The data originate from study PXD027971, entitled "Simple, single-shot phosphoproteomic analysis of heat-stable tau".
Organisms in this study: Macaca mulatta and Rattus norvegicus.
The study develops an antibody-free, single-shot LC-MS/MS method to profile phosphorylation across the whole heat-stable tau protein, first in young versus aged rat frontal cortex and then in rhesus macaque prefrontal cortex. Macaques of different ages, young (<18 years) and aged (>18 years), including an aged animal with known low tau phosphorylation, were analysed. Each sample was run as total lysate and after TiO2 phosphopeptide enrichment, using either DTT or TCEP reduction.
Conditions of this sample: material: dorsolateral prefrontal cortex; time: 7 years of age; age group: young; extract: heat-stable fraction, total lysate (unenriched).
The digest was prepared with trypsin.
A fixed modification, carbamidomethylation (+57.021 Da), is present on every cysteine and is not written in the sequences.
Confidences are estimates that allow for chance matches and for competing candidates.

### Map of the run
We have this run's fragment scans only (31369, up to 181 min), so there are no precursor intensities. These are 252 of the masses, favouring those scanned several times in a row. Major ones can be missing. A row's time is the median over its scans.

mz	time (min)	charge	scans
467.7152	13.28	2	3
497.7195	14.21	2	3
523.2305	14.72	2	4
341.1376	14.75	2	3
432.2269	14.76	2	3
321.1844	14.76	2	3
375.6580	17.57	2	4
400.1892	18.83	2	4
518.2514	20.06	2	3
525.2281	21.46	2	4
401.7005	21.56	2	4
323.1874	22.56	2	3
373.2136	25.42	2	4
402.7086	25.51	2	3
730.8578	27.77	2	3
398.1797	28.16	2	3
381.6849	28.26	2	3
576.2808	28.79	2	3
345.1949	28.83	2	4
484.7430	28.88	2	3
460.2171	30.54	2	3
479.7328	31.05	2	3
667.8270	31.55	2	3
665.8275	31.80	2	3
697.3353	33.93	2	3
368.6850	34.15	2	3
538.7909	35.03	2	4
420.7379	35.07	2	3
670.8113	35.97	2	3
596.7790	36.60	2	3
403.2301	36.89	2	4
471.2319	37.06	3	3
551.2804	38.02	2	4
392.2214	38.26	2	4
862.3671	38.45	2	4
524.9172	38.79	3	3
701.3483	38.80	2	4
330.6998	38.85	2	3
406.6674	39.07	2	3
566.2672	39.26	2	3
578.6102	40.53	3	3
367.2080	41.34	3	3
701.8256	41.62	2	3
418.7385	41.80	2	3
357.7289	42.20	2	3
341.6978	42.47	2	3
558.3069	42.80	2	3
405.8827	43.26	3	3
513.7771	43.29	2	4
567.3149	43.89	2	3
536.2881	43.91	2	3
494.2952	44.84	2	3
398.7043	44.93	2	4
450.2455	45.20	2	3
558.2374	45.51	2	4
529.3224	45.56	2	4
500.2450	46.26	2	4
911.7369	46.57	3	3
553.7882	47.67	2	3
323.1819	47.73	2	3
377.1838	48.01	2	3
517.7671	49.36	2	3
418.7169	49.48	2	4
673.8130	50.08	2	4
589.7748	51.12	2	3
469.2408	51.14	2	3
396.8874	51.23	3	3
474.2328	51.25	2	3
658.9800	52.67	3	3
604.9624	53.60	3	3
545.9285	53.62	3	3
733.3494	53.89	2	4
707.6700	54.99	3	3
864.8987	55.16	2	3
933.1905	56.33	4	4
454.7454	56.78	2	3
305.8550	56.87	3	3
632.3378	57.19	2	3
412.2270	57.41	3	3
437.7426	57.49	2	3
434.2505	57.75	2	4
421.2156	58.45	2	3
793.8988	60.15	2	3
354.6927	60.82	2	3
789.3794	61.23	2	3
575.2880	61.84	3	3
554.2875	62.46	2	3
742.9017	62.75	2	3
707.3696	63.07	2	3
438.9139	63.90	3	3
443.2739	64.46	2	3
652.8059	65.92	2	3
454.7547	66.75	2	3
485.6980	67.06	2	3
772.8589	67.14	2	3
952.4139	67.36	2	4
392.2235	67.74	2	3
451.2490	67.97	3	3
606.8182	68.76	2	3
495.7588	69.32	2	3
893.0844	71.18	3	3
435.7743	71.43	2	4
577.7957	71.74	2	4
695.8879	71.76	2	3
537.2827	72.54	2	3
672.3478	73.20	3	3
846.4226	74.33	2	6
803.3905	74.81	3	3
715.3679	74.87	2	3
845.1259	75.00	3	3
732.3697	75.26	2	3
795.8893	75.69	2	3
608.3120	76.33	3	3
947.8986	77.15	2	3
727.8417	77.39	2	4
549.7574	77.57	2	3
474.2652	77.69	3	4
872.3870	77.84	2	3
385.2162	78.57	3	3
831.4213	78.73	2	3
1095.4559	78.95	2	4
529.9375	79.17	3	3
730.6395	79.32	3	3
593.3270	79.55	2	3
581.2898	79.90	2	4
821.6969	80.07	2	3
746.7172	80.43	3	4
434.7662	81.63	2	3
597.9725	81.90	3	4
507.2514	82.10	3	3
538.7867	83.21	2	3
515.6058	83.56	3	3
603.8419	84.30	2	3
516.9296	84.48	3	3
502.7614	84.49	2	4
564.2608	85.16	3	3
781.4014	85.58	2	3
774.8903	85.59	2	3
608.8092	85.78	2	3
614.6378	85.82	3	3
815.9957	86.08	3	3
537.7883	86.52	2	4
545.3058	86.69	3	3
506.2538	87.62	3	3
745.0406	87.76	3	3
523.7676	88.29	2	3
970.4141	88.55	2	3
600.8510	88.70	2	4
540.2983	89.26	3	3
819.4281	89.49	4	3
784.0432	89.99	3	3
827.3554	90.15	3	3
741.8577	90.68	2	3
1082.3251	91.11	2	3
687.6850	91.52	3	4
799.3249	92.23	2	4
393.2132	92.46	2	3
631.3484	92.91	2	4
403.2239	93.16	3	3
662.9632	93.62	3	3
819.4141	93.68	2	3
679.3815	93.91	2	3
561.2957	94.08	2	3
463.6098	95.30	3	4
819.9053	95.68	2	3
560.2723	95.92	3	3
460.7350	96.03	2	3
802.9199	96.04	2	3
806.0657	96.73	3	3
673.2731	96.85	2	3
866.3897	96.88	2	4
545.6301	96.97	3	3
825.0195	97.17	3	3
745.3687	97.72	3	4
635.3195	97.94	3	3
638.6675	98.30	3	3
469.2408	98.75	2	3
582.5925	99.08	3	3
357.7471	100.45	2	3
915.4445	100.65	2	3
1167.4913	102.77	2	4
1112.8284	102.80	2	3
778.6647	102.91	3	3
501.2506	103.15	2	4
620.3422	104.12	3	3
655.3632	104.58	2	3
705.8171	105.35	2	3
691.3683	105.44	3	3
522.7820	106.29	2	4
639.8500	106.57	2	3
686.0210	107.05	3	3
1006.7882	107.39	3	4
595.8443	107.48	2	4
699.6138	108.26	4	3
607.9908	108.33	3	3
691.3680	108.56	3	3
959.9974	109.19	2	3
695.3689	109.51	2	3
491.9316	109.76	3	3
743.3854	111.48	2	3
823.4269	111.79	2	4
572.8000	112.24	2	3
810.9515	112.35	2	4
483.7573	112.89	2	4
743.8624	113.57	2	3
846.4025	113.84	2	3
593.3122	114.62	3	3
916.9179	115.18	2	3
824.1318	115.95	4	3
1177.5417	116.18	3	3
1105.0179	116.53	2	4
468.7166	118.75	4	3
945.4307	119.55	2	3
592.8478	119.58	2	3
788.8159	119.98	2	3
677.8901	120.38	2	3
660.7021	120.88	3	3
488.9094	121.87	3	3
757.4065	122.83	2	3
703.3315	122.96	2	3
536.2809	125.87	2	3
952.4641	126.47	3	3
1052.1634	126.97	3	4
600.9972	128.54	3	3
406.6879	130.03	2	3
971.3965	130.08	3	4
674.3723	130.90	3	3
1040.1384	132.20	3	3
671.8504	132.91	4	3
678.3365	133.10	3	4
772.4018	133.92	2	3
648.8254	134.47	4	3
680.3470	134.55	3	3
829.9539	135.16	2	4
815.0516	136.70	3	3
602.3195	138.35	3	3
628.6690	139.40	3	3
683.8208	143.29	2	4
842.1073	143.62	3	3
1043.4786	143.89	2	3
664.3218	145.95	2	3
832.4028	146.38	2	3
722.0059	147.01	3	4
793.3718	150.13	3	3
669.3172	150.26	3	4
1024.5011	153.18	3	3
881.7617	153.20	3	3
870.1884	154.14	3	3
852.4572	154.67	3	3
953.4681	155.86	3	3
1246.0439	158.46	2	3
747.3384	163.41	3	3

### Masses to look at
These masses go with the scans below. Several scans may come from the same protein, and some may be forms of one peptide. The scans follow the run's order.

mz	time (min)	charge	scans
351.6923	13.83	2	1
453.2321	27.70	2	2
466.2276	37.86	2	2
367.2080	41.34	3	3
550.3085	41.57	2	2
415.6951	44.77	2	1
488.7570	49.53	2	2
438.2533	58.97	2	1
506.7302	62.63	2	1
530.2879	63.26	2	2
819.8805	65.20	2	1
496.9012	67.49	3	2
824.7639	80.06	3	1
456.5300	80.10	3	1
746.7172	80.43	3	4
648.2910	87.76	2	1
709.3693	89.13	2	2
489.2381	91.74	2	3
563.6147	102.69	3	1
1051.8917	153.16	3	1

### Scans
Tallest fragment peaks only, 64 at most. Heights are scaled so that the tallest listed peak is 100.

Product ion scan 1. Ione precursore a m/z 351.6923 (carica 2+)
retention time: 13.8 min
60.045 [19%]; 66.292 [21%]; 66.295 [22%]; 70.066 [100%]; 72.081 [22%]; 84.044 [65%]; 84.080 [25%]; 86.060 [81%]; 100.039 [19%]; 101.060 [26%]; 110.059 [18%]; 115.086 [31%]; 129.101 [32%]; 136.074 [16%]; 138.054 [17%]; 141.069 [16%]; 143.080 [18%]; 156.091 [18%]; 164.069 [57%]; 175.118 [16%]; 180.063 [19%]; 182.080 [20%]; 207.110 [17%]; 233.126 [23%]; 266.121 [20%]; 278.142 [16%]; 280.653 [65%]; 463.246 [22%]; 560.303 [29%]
Peak labels:
463.25  y5+
560.30  y6+ +P
280.65  y6++
143.08  b2+ +AA
129.10  y1-H2O+
115.09  a2+
60.05  imm S
70.07  imm P
84.08  imm K-NH3
Call: AAPTASGK
Chance of being right: 0.90

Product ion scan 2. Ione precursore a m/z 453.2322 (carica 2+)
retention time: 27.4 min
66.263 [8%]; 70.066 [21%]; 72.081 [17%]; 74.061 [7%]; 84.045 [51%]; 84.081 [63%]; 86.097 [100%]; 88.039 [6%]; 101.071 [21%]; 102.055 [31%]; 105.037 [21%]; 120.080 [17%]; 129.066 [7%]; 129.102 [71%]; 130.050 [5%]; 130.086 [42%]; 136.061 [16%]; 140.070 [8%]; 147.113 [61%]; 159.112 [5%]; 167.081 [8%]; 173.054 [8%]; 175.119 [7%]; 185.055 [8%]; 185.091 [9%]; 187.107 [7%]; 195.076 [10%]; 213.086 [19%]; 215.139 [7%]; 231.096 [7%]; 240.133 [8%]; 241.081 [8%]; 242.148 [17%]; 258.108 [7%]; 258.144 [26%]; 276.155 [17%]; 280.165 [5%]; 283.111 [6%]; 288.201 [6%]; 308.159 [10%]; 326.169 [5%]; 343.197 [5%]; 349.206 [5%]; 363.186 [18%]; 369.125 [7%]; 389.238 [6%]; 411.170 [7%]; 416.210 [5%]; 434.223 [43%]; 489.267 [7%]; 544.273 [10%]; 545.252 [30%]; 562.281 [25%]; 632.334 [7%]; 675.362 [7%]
Peak labels:
147.11  y1+ +K
276.16  y2+ +E
363.19  y3+ +S
434.22  y4+ +A
562.28  y5+ +Q
675.36  y6+ +L
231.10  b2+ +ET
129.10  y1-H2O+
130.09  y1-NH3+
258.14  y2-H2O+
416.21  y4-H2O+
544.27  y5-H2O+
545.25  y5-NH3+
213.09  b2-H2O+
326.17  b3-H2O+
102.06  a1+
215.14  int. TL
242.15  int. LQ
343.20  int. TLQ
74.06  imm T
84.05  imm E-H2O
84.08  imm K-NH3
86.10  imm L/I
101.07  imm Q
Call: ETLQASEK
Chance of being right: 0.99

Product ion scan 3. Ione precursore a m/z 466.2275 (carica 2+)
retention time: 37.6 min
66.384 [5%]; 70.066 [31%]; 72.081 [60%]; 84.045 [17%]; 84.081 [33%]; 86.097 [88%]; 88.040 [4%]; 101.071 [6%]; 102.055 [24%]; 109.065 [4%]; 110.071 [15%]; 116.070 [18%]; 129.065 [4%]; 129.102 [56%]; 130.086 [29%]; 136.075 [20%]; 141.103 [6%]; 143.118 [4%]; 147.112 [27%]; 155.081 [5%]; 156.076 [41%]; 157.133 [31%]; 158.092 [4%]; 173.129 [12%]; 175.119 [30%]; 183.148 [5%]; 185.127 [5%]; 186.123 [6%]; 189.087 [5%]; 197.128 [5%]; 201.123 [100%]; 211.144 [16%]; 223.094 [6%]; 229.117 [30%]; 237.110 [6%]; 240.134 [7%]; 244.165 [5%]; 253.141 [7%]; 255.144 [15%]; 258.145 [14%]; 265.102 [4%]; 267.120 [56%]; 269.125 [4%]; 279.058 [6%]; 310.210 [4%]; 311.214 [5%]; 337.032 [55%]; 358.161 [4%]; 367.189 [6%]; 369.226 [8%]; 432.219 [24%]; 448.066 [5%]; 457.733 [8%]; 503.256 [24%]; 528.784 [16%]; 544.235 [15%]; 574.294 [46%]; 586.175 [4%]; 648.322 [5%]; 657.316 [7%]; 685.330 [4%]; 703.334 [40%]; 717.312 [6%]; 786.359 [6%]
Peak labels:
175.12  y1+ +R
432.22  y4+ +GAE
503.26  y5+ +A
574.29  y6+ +A
703.33  y7+ +E
229.12  b2+ +DL
358.16  b3+ +E
158.09  y1-NH3+
685.33  y7-H2O+
88.04  a1+
201.12  a2+
84.05  imm E-H2O
86.10  imm L/I
102.06  imm E
Call: DLEAAGAER
Chance of being right: 0.99

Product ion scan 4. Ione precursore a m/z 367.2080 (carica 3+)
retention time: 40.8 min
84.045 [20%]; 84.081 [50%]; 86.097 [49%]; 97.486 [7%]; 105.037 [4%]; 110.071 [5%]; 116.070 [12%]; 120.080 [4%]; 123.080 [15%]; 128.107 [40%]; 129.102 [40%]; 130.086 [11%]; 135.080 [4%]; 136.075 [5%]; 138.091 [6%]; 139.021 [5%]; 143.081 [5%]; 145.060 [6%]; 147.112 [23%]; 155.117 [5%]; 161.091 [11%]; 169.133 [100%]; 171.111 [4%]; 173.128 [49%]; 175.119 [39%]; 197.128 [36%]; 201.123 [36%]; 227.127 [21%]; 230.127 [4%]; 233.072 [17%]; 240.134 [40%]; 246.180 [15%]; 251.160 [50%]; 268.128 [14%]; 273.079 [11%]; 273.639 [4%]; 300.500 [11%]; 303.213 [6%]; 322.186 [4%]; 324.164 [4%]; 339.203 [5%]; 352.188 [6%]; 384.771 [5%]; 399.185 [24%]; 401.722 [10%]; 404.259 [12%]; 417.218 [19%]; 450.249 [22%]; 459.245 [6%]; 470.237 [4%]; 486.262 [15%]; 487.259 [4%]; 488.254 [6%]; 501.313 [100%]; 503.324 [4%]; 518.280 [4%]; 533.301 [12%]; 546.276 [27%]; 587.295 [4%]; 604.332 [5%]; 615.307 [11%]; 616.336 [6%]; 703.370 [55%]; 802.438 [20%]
Peak labels:
175.12  y1+ +R
303.21  y2+ +K
404.26  y3+ +T
501.31  y4+ +P
251.16  y4++
616.34  y5+ +D
703.37  y6+ +S
352.19  y6++
802.44  y7+ +V
401.72  y7++
450.25  y8++ +P
300.50  y8+++
201.12  b2+ +VT
173.13  a2+
399.19  int. PVSD
84.08  imm K-NH3
Call: VTPVSDPTKR
Chance of being right: 0.99
Another precursor seems to contribute: TRIDEANQR [z=3] - y3+ 417.22, b4+ 486.26, y4+ 488.25, b5+ 615.31

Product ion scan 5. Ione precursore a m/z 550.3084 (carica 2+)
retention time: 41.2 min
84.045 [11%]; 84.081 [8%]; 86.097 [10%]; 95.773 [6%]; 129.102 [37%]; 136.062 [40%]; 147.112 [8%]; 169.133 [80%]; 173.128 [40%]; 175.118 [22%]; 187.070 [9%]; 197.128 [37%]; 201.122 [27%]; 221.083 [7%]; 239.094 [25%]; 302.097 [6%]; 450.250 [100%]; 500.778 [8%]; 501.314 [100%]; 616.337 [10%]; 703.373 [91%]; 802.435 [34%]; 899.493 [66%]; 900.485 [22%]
Same neutral mass as scan 4, in a different charge state and at about the same time. The peaks in common include scan 4's b2+, y1+, y4+, y5+, y6+, y7+ and y8++.
Peak labels:
175.12  y1+ +R
501.31  y4+ +PTK
616.34  y5+ +D
703.37  y6+ +S
802.44  y7+ +V
899.49  y8+ +P
450.25  y8++
500.78  y9++ +T
201.12  b2+ +VT
173.13  a2+
169.13  int. PV-CO
197.13  int. PV
84.08  imm K-NH3
Call: VTPVSDPTKR
Chance of being right: 0.99

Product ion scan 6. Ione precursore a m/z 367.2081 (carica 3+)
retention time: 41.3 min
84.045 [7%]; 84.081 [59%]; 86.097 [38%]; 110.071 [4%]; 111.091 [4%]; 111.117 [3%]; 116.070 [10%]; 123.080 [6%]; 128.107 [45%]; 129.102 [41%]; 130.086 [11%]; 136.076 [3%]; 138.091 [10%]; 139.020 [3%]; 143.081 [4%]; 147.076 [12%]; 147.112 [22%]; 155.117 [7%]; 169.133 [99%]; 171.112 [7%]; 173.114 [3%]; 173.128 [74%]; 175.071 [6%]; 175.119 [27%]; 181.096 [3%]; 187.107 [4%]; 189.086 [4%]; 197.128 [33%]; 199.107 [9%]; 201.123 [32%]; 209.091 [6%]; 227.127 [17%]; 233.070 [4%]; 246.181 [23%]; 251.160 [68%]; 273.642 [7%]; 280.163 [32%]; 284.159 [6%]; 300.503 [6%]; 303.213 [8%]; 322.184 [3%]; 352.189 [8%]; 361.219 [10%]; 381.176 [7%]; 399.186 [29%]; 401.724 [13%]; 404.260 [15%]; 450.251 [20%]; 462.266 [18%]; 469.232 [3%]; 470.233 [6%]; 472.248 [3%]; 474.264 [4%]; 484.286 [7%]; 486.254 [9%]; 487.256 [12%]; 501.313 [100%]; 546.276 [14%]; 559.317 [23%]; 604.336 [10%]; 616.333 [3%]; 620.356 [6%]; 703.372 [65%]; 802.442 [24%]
Same neutral mass as scan 5, in a different charge state and at about the same time. Recurring here: that scan's b2+, y1+, y4+, y6+, y7+ and y8++.
Peak labels:
175.12  y1+ +R
303.21  y2+ +K
404.26  y3+ +T
501.31  y4+ +P
251.16  y4++
703.37  y6+ +SD
352.19  y6++
802.44  y7+ +V
401.72  y7++
450.25  y8++ +P
300.50  y8+++
201.12  b2+ +VT
484.29  y4-NH3+
280.16  b3-H2O+
173.13  a2+
169.13  int. PV-CO
171.11  int. TP-CO
181.10  int. TP-H2O
187.11  int. VS
197.13  int. PV
199.11  int. TP
284.16  int. PVS
399.19  int. PVSD
84.08  imm K-NH3
Call: VTPVSDPTKR
Chance of being right: 0.99

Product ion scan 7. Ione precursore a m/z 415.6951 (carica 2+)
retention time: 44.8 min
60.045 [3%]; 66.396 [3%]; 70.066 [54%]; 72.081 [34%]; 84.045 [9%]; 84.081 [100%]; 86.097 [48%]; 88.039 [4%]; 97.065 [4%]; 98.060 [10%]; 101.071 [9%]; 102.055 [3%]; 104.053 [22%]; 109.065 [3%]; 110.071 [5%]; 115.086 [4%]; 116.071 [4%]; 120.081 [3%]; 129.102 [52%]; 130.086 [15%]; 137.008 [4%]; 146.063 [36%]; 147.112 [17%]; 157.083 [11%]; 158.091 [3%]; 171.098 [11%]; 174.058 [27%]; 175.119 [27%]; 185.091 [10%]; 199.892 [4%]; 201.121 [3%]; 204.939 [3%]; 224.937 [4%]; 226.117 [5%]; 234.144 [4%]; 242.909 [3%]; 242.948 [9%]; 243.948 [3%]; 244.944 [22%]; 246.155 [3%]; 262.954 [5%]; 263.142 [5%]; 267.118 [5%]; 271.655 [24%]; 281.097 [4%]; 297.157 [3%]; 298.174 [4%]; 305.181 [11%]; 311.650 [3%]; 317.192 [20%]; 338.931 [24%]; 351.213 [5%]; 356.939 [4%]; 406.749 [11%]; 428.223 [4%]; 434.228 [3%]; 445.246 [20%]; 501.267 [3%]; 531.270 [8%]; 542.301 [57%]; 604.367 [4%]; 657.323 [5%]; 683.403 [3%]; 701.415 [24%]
Peak labels:
175.12  y1+ +R
246.16  y2+ +A
317.19  y3+ +A
445.25  y4+ +Q
542.30  y5+ +P
271.66  y5++
657.32  y6+ +D
174.06  b1+ +[Acetyl]-M
158.09  y1-NH3+
428.22  y4-NH3+
263.14  y5-NH3++
146.06  a1+
297.16  int. PQA
70.07  imm P
84.05  imm Q-NH3
88.04  imm D
101.07  imm Q
104.05  imm M
Call: [Acetyl]-MDPQAAR
Chance of being right: 0.99
Another precursor seems to contribute: KPSLVASK [z=2] - y1+ 147.11, y2+ 234.14, y3+ 305.18, y6+ 604.37, b7+ 683.40, y7+ 701.42

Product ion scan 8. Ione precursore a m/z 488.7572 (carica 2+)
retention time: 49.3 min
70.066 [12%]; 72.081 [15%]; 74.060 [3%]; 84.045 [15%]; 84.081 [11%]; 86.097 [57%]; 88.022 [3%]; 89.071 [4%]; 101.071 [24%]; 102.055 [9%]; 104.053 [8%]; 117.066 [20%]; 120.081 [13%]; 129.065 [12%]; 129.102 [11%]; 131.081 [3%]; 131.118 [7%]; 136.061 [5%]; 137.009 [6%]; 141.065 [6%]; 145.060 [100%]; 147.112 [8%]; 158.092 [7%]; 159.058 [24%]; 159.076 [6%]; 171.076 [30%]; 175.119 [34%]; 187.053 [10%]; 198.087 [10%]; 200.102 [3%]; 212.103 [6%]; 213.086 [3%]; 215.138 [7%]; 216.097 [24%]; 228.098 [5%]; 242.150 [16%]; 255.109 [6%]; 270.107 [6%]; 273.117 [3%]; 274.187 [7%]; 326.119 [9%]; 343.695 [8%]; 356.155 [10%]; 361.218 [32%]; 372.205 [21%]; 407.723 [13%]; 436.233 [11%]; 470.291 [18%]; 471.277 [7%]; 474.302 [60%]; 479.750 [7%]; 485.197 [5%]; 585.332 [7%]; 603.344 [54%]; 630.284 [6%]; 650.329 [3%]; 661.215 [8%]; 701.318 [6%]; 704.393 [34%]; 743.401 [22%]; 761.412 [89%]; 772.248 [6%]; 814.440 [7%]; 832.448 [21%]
Peak labels:
175.12  y1+ +R
274.19  y2+ +V
361.22  y3+ +S
474.30  y4+ +L
603.34  y5+ +E
704.39  y6+ +T
761.41  y7+ +G
832.45  y8+ +A
145.06  b2+ +SG
216.10  b3+ +A
273.12  b4+ +G
158.09  y1-NH3+
585.33  y5-H2O+
343.70  y6-H2O++
743.40  y7-H2O+
372.21  y7-H2O++
814.44  y8-H2O+
407.72  y8-H2O++
436.23  y9-H2O++
198.09  b3-H2O+
255.11  b4-H2O+
356.16  b5-H2O+
485.20  b6-H2O+
117.07  a2+
479.75  p-H2O++
101.07  int. GA-CO
129.07  int. GA
131.08  int. GT-CO
141.07  int. GT-H2O
159.08  int. GT
72.08  imm V
74.06  imm T
84.05  imm E-H2O
86.10  imm L/I
102.06  imm E
Call: SGAGTELSVR
Chance of being right: 0.99

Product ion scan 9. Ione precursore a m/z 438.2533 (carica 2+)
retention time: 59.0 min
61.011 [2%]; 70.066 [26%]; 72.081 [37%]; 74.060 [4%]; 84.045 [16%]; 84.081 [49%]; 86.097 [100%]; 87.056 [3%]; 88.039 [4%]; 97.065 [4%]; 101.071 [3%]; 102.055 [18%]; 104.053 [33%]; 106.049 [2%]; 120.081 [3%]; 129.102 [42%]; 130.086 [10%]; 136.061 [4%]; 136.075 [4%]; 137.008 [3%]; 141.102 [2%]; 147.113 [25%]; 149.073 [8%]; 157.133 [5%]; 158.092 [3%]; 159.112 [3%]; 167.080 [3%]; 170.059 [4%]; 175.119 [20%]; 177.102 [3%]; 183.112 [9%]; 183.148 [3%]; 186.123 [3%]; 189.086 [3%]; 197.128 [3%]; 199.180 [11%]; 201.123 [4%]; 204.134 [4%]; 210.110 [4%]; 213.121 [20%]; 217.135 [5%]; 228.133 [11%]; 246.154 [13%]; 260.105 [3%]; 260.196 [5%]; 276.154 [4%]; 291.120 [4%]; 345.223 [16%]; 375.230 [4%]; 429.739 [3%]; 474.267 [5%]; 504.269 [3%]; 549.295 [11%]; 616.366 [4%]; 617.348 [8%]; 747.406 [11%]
Peak labels: no assignments
Call: unidentified

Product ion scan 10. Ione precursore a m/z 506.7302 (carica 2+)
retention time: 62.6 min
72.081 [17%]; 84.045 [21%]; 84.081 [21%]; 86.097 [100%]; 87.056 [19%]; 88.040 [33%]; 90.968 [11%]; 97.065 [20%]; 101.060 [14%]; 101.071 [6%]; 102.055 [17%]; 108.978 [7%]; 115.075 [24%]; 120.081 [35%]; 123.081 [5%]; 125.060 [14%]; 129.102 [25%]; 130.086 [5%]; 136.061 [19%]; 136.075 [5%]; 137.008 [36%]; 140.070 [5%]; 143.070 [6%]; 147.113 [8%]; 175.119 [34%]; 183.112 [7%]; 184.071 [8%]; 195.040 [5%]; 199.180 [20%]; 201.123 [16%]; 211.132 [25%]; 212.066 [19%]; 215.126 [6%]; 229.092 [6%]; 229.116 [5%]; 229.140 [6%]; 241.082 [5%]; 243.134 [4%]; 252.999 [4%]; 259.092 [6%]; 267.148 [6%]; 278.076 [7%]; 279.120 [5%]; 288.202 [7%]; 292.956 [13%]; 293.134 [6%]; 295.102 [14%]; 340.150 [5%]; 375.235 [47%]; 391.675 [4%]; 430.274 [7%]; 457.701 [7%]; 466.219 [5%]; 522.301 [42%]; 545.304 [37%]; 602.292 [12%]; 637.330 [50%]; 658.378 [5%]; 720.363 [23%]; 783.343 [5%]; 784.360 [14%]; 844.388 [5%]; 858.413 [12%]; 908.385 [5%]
Peak labels:
175.12  y1+ +R
288.20  y2+ +I
375.24  y3+ +S
522.30  y4+ +F
637.33  y5+ +D
784.36  y6+ +M[Oxidation]
229.09  b2+ +NN
720.36  y6-CH4SO+
212.07  b2-NH3+
87.06  a1+
86.10  imm L/I
88.04  imm D
120.08  imm F
Call: NNM[Oxidation]DFSIR
Chance of being right: 0.99

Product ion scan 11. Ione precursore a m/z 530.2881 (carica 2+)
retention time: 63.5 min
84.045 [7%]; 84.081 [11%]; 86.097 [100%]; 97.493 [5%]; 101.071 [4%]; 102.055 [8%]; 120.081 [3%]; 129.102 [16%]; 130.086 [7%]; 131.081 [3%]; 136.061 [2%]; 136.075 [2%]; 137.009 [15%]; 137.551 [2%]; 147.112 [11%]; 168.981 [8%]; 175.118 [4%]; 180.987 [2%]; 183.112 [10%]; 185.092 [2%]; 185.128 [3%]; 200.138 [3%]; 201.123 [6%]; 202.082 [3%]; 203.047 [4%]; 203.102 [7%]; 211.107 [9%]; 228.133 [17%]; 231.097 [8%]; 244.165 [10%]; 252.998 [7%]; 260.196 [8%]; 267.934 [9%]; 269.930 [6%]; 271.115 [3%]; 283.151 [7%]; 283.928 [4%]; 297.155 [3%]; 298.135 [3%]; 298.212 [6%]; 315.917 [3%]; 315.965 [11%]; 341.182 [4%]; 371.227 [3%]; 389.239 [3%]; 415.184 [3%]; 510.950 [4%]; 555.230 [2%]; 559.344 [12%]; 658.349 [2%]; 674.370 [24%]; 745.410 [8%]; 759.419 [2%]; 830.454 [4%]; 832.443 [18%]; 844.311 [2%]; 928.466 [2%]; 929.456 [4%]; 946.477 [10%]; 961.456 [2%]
Peak labels:
147.11  y1+ +K
260.20  y2+ +I
389.24  y3+ +E
832.44  y7+
946.48  y8+ +N
228.13  b2+ +LN
129.10  y1-H2O+
130.09  y1-NH3+
371.23  y3-H2O+
928.47  y8-H2O+
929.46  y8-NH3+
211.11  b2-NH3+
200.14  a2+
183.11  int. LS-H2O
201.12  int. LS
84.05  imm E-H2O
84.08  imm K-NH3
86.10  imm L/I
101.07  imm Q
102.06  imm E
Call: LNLSQDEIK
Chance of being right: 0.90
Competing matches: LNSLQDEIK (confidence 0.10)
Two adjacent residues could be the other way round.

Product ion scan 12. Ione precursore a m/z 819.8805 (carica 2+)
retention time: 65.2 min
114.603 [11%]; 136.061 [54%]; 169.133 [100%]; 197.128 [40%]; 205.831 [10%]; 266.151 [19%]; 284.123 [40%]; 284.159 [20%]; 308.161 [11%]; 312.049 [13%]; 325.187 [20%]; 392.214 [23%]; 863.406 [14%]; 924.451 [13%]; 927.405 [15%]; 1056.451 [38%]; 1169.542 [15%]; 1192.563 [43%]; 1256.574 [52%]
Peak labels:
392.21  y4+
927.41  y9+
1056.45  y10+ +E
1169.54  y11+ +L
1256.57  y12+ +S
284.12  b3+ +ADP
863.41  y9-CH4SO+
1192.56  y12-CH4SO+
266.15  int. PVS-H2O
284.16  int. PVS
Call: ADPVSLESM[Oxidation]DSVSTGK
Chance of being right: 0.90

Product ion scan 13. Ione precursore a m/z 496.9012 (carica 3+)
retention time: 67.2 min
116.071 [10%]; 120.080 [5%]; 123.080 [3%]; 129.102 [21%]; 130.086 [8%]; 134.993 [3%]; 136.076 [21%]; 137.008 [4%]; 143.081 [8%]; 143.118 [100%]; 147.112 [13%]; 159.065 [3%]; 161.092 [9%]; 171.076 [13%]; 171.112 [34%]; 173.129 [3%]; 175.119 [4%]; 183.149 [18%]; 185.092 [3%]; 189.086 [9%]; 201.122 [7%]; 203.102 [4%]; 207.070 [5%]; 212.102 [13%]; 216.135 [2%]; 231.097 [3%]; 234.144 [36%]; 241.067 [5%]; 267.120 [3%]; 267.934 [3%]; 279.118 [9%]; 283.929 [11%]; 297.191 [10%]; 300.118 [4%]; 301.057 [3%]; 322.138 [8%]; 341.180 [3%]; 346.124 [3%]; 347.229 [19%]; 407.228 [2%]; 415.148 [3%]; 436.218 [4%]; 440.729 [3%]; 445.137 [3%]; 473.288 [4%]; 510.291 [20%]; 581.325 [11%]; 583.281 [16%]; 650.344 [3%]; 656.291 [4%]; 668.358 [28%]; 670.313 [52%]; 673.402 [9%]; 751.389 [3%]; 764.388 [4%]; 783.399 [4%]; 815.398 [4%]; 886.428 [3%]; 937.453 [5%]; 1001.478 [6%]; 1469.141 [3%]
Peak labels:
147.11  y1+ +K
234.14  y2+ +S
347.23  y3+ +I
510.29  y4+ +Y
581.33  y5+ +A
668.36  y6+ +S
815.40  y7+ +M[Oxidation]
886.43  y8+ +A
171.11  b2+ +GL
129.10  y1-H2O+
130.09  y1-NH3+
216.14  y2-H2O+
650.34  y6-H2O+
341.18  b4-H2O+
656.29  b7-H2O+
143.12  a2+
161.09  int. ST-CO
171.08  int. ST-H2O
173.13  int. LS-CO
189.09  int. ST
201.12  int. LS
203.10  int. TE-CO
231.10  int. TE
322.14  int. SAY
346.12  int. TED
136.08  imm Y
Call: GLSTEDAM[Oxidation]SAYISK
Chance of being right: 0.99

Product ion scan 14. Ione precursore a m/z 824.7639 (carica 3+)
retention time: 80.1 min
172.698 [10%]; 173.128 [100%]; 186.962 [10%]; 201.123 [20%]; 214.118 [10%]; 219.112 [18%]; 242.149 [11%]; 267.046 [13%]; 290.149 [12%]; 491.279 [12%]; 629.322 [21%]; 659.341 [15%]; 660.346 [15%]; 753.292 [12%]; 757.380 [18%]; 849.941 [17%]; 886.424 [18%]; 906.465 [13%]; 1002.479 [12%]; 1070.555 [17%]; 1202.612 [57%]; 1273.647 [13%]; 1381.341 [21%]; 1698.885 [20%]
Peak labels:
491.28  y4+
906.47  y8+
1202.61  y11+ +PQA
1273.65  y12+ +A
1698.89  y16+
849.94  y16++
201.12  b2+ +TV
173.13  a2+
242.15  int. IQ
Call: TVTSGSIQPVTQAPQAGQMVDTKK
Chance of being right: 0.90

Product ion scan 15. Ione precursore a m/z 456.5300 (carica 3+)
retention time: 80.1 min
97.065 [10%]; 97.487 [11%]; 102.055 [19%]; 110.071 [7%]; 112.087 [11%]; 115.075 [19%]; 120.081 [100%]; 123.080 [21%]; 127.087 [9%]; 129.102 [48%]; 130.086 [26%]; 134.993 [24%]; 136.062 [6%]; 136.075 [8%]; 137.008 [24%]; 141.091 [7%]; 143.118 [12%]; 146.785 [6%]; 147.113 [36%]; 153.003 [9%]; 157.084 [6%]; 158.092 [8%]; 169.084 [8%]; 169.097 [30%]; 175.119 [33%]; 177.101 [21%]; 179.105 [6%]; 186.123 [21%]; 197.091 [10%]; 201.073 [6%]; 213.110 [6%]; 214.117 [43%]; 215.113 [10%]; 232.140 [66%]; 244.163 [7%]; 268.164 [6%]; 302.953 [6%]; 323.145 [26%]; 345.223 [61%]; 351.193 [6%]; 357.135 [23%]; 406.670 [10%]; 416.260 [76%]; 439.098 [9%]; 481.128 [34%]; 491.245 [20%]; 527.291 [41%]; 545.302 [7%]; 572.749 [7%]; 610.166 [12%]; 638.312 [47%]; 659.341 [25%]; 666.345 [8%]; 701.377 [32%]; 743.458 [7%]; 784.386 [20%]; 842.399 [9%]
Peak labels: no assignments
Call: unidentified

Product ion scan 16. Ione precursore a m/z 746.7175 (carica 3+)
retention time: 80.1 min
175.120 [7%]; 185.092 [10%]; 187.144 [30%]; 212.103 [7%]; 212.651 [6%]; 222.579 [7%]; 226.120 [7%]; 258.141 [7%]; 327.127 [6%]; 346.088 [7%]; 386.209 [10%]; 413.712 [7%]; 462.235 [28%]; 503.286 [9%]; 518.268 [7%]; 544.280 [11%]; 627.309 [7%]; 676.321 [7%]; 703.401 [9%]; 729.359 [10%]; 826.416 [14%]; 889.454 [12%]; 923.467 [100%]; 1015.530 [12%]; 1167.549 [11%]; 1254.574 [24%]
Peak labels:
175.12  y1+ +R
544.28  y5+
729.36  y7+ +NA
826.42  y8+ +P
413.71  y8++
923.47  y9+ +P
462.24  y9++
1015.53  b9+
187.14  a2+
212.10  int. PN
226.12  int. QP
Call: TLDKVSLEETAQPPNAPQGSR
Chance of being right: 0.90

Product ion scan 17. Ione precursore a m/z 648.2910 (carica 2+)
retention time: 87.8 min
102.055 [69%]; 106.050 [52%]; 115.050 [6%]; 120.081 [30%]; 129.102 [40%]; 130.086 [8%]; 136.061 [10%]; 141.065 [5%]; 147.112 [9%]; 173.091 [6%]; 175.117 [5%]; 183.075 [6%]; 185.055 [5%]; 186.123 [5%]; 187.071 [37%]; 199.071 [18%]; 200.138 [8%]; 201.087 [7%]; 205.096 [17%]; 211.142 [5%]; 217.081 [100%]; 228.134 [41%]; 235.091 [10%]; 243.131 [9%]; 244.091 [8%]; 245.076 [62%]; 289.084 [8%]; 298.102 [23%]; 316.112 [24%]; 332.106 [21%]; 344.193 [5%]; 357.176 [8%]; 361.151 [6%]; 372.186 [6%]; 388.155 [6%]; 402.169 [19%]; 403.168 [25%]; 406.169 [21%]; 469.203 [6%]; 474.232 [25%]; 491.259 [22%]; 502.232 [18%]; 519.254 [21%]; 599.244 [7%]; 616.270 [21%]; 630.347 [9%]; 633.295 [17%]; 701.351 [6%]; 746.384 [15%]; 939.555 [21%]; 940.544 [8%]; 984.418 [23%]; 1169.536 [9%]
Peak labels:
106.05  y1+ +S
235.09  y2+ +E
205.10  b2+ +FG
406.17  b4+ +SN
519.25  b5+ +I
633.30  b6+ +N
746.38  b7+ +L
217.08  y2-H2O+
332.11  y3-H2O+
388.16  b4-H2O+
502.23  b5-NH3+
616.27  b6-NH3+
491.26  a5+
298.10  int. EAD-H2O
316.11  int. EAD
357.18  int. NLE
372.19  int. GSNI
102.06  imm E
120.08  imm F
Call: FGSNINLEADES
Chance of being right: 0.99

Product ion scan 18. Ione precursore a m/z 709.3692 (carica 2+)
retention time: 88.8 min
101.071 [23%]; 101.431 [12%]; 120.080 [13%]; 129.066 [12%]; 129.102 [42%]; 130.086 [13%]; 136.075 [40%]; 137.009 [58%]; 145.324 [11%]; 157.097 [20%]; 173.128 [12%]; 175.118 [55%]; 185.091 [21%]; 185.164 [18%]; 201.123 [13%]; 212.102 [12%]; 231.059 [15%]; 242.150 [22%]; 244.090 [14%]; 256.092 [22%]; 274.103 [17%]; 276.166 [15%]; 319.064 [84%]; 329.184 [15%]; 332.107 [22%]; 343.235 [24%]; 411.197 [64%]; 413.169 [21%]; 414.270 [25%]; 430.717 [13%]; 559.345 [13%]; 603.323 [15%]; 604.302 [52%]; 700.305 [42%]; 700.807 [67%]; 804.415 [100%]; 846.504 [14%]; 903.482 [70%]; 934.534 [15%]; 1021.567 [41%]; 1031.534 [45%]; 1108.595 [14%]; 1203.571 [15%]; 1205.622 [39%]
Peak labels:
175.12  y1+ +R
276.17  y2+ +T
604.30  y6+
804.42  y8+ +SL
903.48  y9+ +V
1031.53  y10+ +Q
274.10  b3+ +DAS
256.09  b3-H2O+
242.15  int. LGA
101.07  imm Q
Call: DASLQVSLGAAETR
Chance of being right: 0.99

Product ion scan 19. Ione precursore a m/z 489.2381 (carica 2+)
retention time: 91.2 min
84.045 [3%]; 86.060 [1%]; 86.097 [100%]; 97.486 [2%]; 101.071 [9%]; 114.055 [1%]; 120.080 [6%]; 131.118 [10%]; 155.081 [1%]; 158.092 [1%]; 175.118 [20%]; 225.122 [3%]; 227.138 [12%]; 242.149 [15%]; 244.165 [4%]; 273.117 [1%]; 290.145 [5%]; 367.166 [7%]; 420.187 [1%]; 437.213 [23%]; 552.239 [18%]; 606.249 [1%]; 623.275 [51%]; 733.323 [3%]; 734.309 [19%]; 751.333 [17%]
Peak labels:
175.12  y1+ +R
290.15  y2+ +D
437.21  y3+ +F
552.24  y4+ +D
623.28  y5+ +A
751.33  y6+ +Q
114.06  b1+ +[Acetyl]-A
227.14  b2+ +L
158.09  y1-NH3+
273.12  y2-NH3+
420.19  y3-NH3+
606.25  y5-NH3+
733.32  y6-H2O+
734.31  y6-NH3+
367.17  y6-H2O++
86.06  a1+
242.15  int. LQ
84.05  imm Q-NH3
86.10  imm L/I
101.07  imm Q
120.08  imm F
Call: [Acetyl]-ALQADFDR
Chance of being right: 0.99

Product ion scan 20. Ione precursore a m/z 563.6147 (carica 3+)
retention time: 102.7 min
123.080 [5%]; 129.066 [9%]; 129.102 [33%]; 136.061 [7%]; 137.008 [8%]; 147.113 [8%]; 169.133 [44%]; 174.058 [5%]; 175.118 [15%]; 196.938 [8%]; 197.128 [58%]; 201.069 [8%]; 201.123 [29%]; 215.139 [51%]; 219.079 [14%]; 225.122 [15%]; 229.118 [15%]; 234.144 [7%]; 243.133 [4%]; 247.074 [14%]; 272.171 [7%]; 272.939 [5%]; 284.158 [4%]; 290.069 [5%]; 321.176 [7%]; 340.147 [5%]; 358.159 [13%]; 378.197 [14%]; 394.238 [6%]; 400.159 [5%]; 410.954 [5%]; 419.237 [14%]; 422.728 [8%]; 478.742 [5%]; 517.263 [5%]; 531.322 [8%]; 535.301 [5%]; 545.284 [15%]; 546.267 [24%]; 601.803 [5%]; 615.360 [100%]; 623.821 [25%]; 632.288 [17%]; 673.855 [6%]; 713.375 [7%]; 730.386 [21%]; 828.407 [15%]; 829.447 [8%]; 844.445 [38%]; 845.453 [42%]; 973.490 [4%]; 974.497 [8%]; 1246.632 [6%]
Peak labels:
175.12  y1+ +R
272.17  y2+ +P
419.24  y3+ +F
615.36  y5+ +PV
730.39  y6+ +D
829.45  y7+ +V
1246.63  y11+
623.82  y11++
247.07  b2+ +MD
219.08  a2+
284.16  int. PVS
Call: MDPVSSDKVDPVFPR
Chance of being right: 0.99

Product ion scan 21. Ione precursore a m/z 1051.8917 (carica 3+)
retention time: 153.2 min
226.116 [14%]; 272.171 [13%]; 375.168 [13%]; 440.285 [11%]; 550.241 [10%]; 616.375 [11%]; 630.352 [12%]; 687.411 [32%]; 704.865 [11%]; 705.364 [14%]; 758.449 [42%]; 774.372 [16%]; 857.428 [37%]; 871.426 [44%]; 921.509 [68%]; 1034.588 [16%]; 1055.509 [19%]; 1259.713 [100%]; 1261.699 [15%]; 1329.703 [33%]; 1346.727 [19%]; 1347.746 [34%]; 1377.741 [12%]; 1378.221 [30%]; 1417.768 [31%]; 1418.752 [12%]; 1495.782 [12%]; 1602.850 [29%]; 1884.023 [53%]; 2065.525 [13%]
Peak labels: no assignments
Call: no confident match
Part of the spectrum fits: TLPSPPPEEAHLPLAGQASPQLYAASLLQR [z=3] - y5+ 616.38, y6+ 687.41, y7+ 758.45, y8+ 921.51, y11+ 1259.71, y15+ 1602.85, y18+ 1884.02

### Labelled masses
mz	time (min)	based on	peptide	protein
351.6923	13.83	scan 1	AAPTASGK	GPRIN1
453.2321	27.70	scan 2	ETLQASEK	GPRIN1
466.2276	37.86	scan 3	DLEAAGAER	GPRIN1
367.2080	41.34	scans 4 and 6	VTPVSDPTKR	a variant or close relative of Ig-like domain-containing protein (G7N2S2)
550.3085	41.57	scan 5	VTPVSDPTKR	a variant or close relative of Ig-like domain-containing protein (G7N2S2)
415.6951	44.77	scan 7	[Acetyl]-MDPQAAR	COPRS
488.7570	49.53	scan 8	SGAGTELSVR	Ig-like domain-containing protein (G7N2S2)
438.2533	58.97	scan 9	unknown	-
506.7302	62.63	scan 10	NNM[Oxidation]DFSIR	a variant or close relative of Ig-like domain-containing protein (G7N2S2)
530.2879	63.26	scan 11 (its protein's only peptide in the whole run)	LNLSQDEIK	DNA2 (rests on one peptide)
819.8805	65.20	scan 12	ADPVSLESM[Oxidation]DSVSTGK	GPRIN1
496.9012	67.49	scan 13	GLSTEDAM[Oxidation]SAYISK	ACBD7
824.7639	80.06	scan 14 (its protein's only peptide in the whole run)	TVTSGSIQPVTQAPQAGQMVDTKK	RAB11FIP5 (rests on one peptide)
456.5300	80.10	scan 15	unknown	-
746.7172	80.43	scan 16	TLDKVSLEETAQPPNAPQGSR	PYM1
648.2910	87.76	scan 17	FGSNINLEADES	PFDN4
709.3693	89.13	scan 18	DASLQVSLGAAETR	GPRIN1
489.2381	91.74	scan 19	[Acetyl]-ALQADFDR	ACBD7
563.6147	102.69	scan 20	MDPVSSDKVDPVFPR	GPRIN1
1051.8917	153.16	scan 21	unknown	-

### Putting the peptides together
- Scans 1, 2, 3, 12, 18 and 20: 6 peptides of G protein regulated inducer of neurite outgrowth 1 (GPRIN1, F6Z5B6). These scans cover residues 190-204, 246-261, 483-490, 610-617, 717-725 and 810-823 of its 962 residues.
- Scans 4, 5, 6, 8 and 10: 3 peptides of Ig-like domain-containing protein (EGK_02589, G7N2S2) or of its close relatives.
- Scans 13 and 19: 2 peptides of Acyl-CoA-binding domain-containing protein 7 (ACBD7, A0A1D5QHH2). These scans cover residues 2-9 and 65-78 of its 88 residues.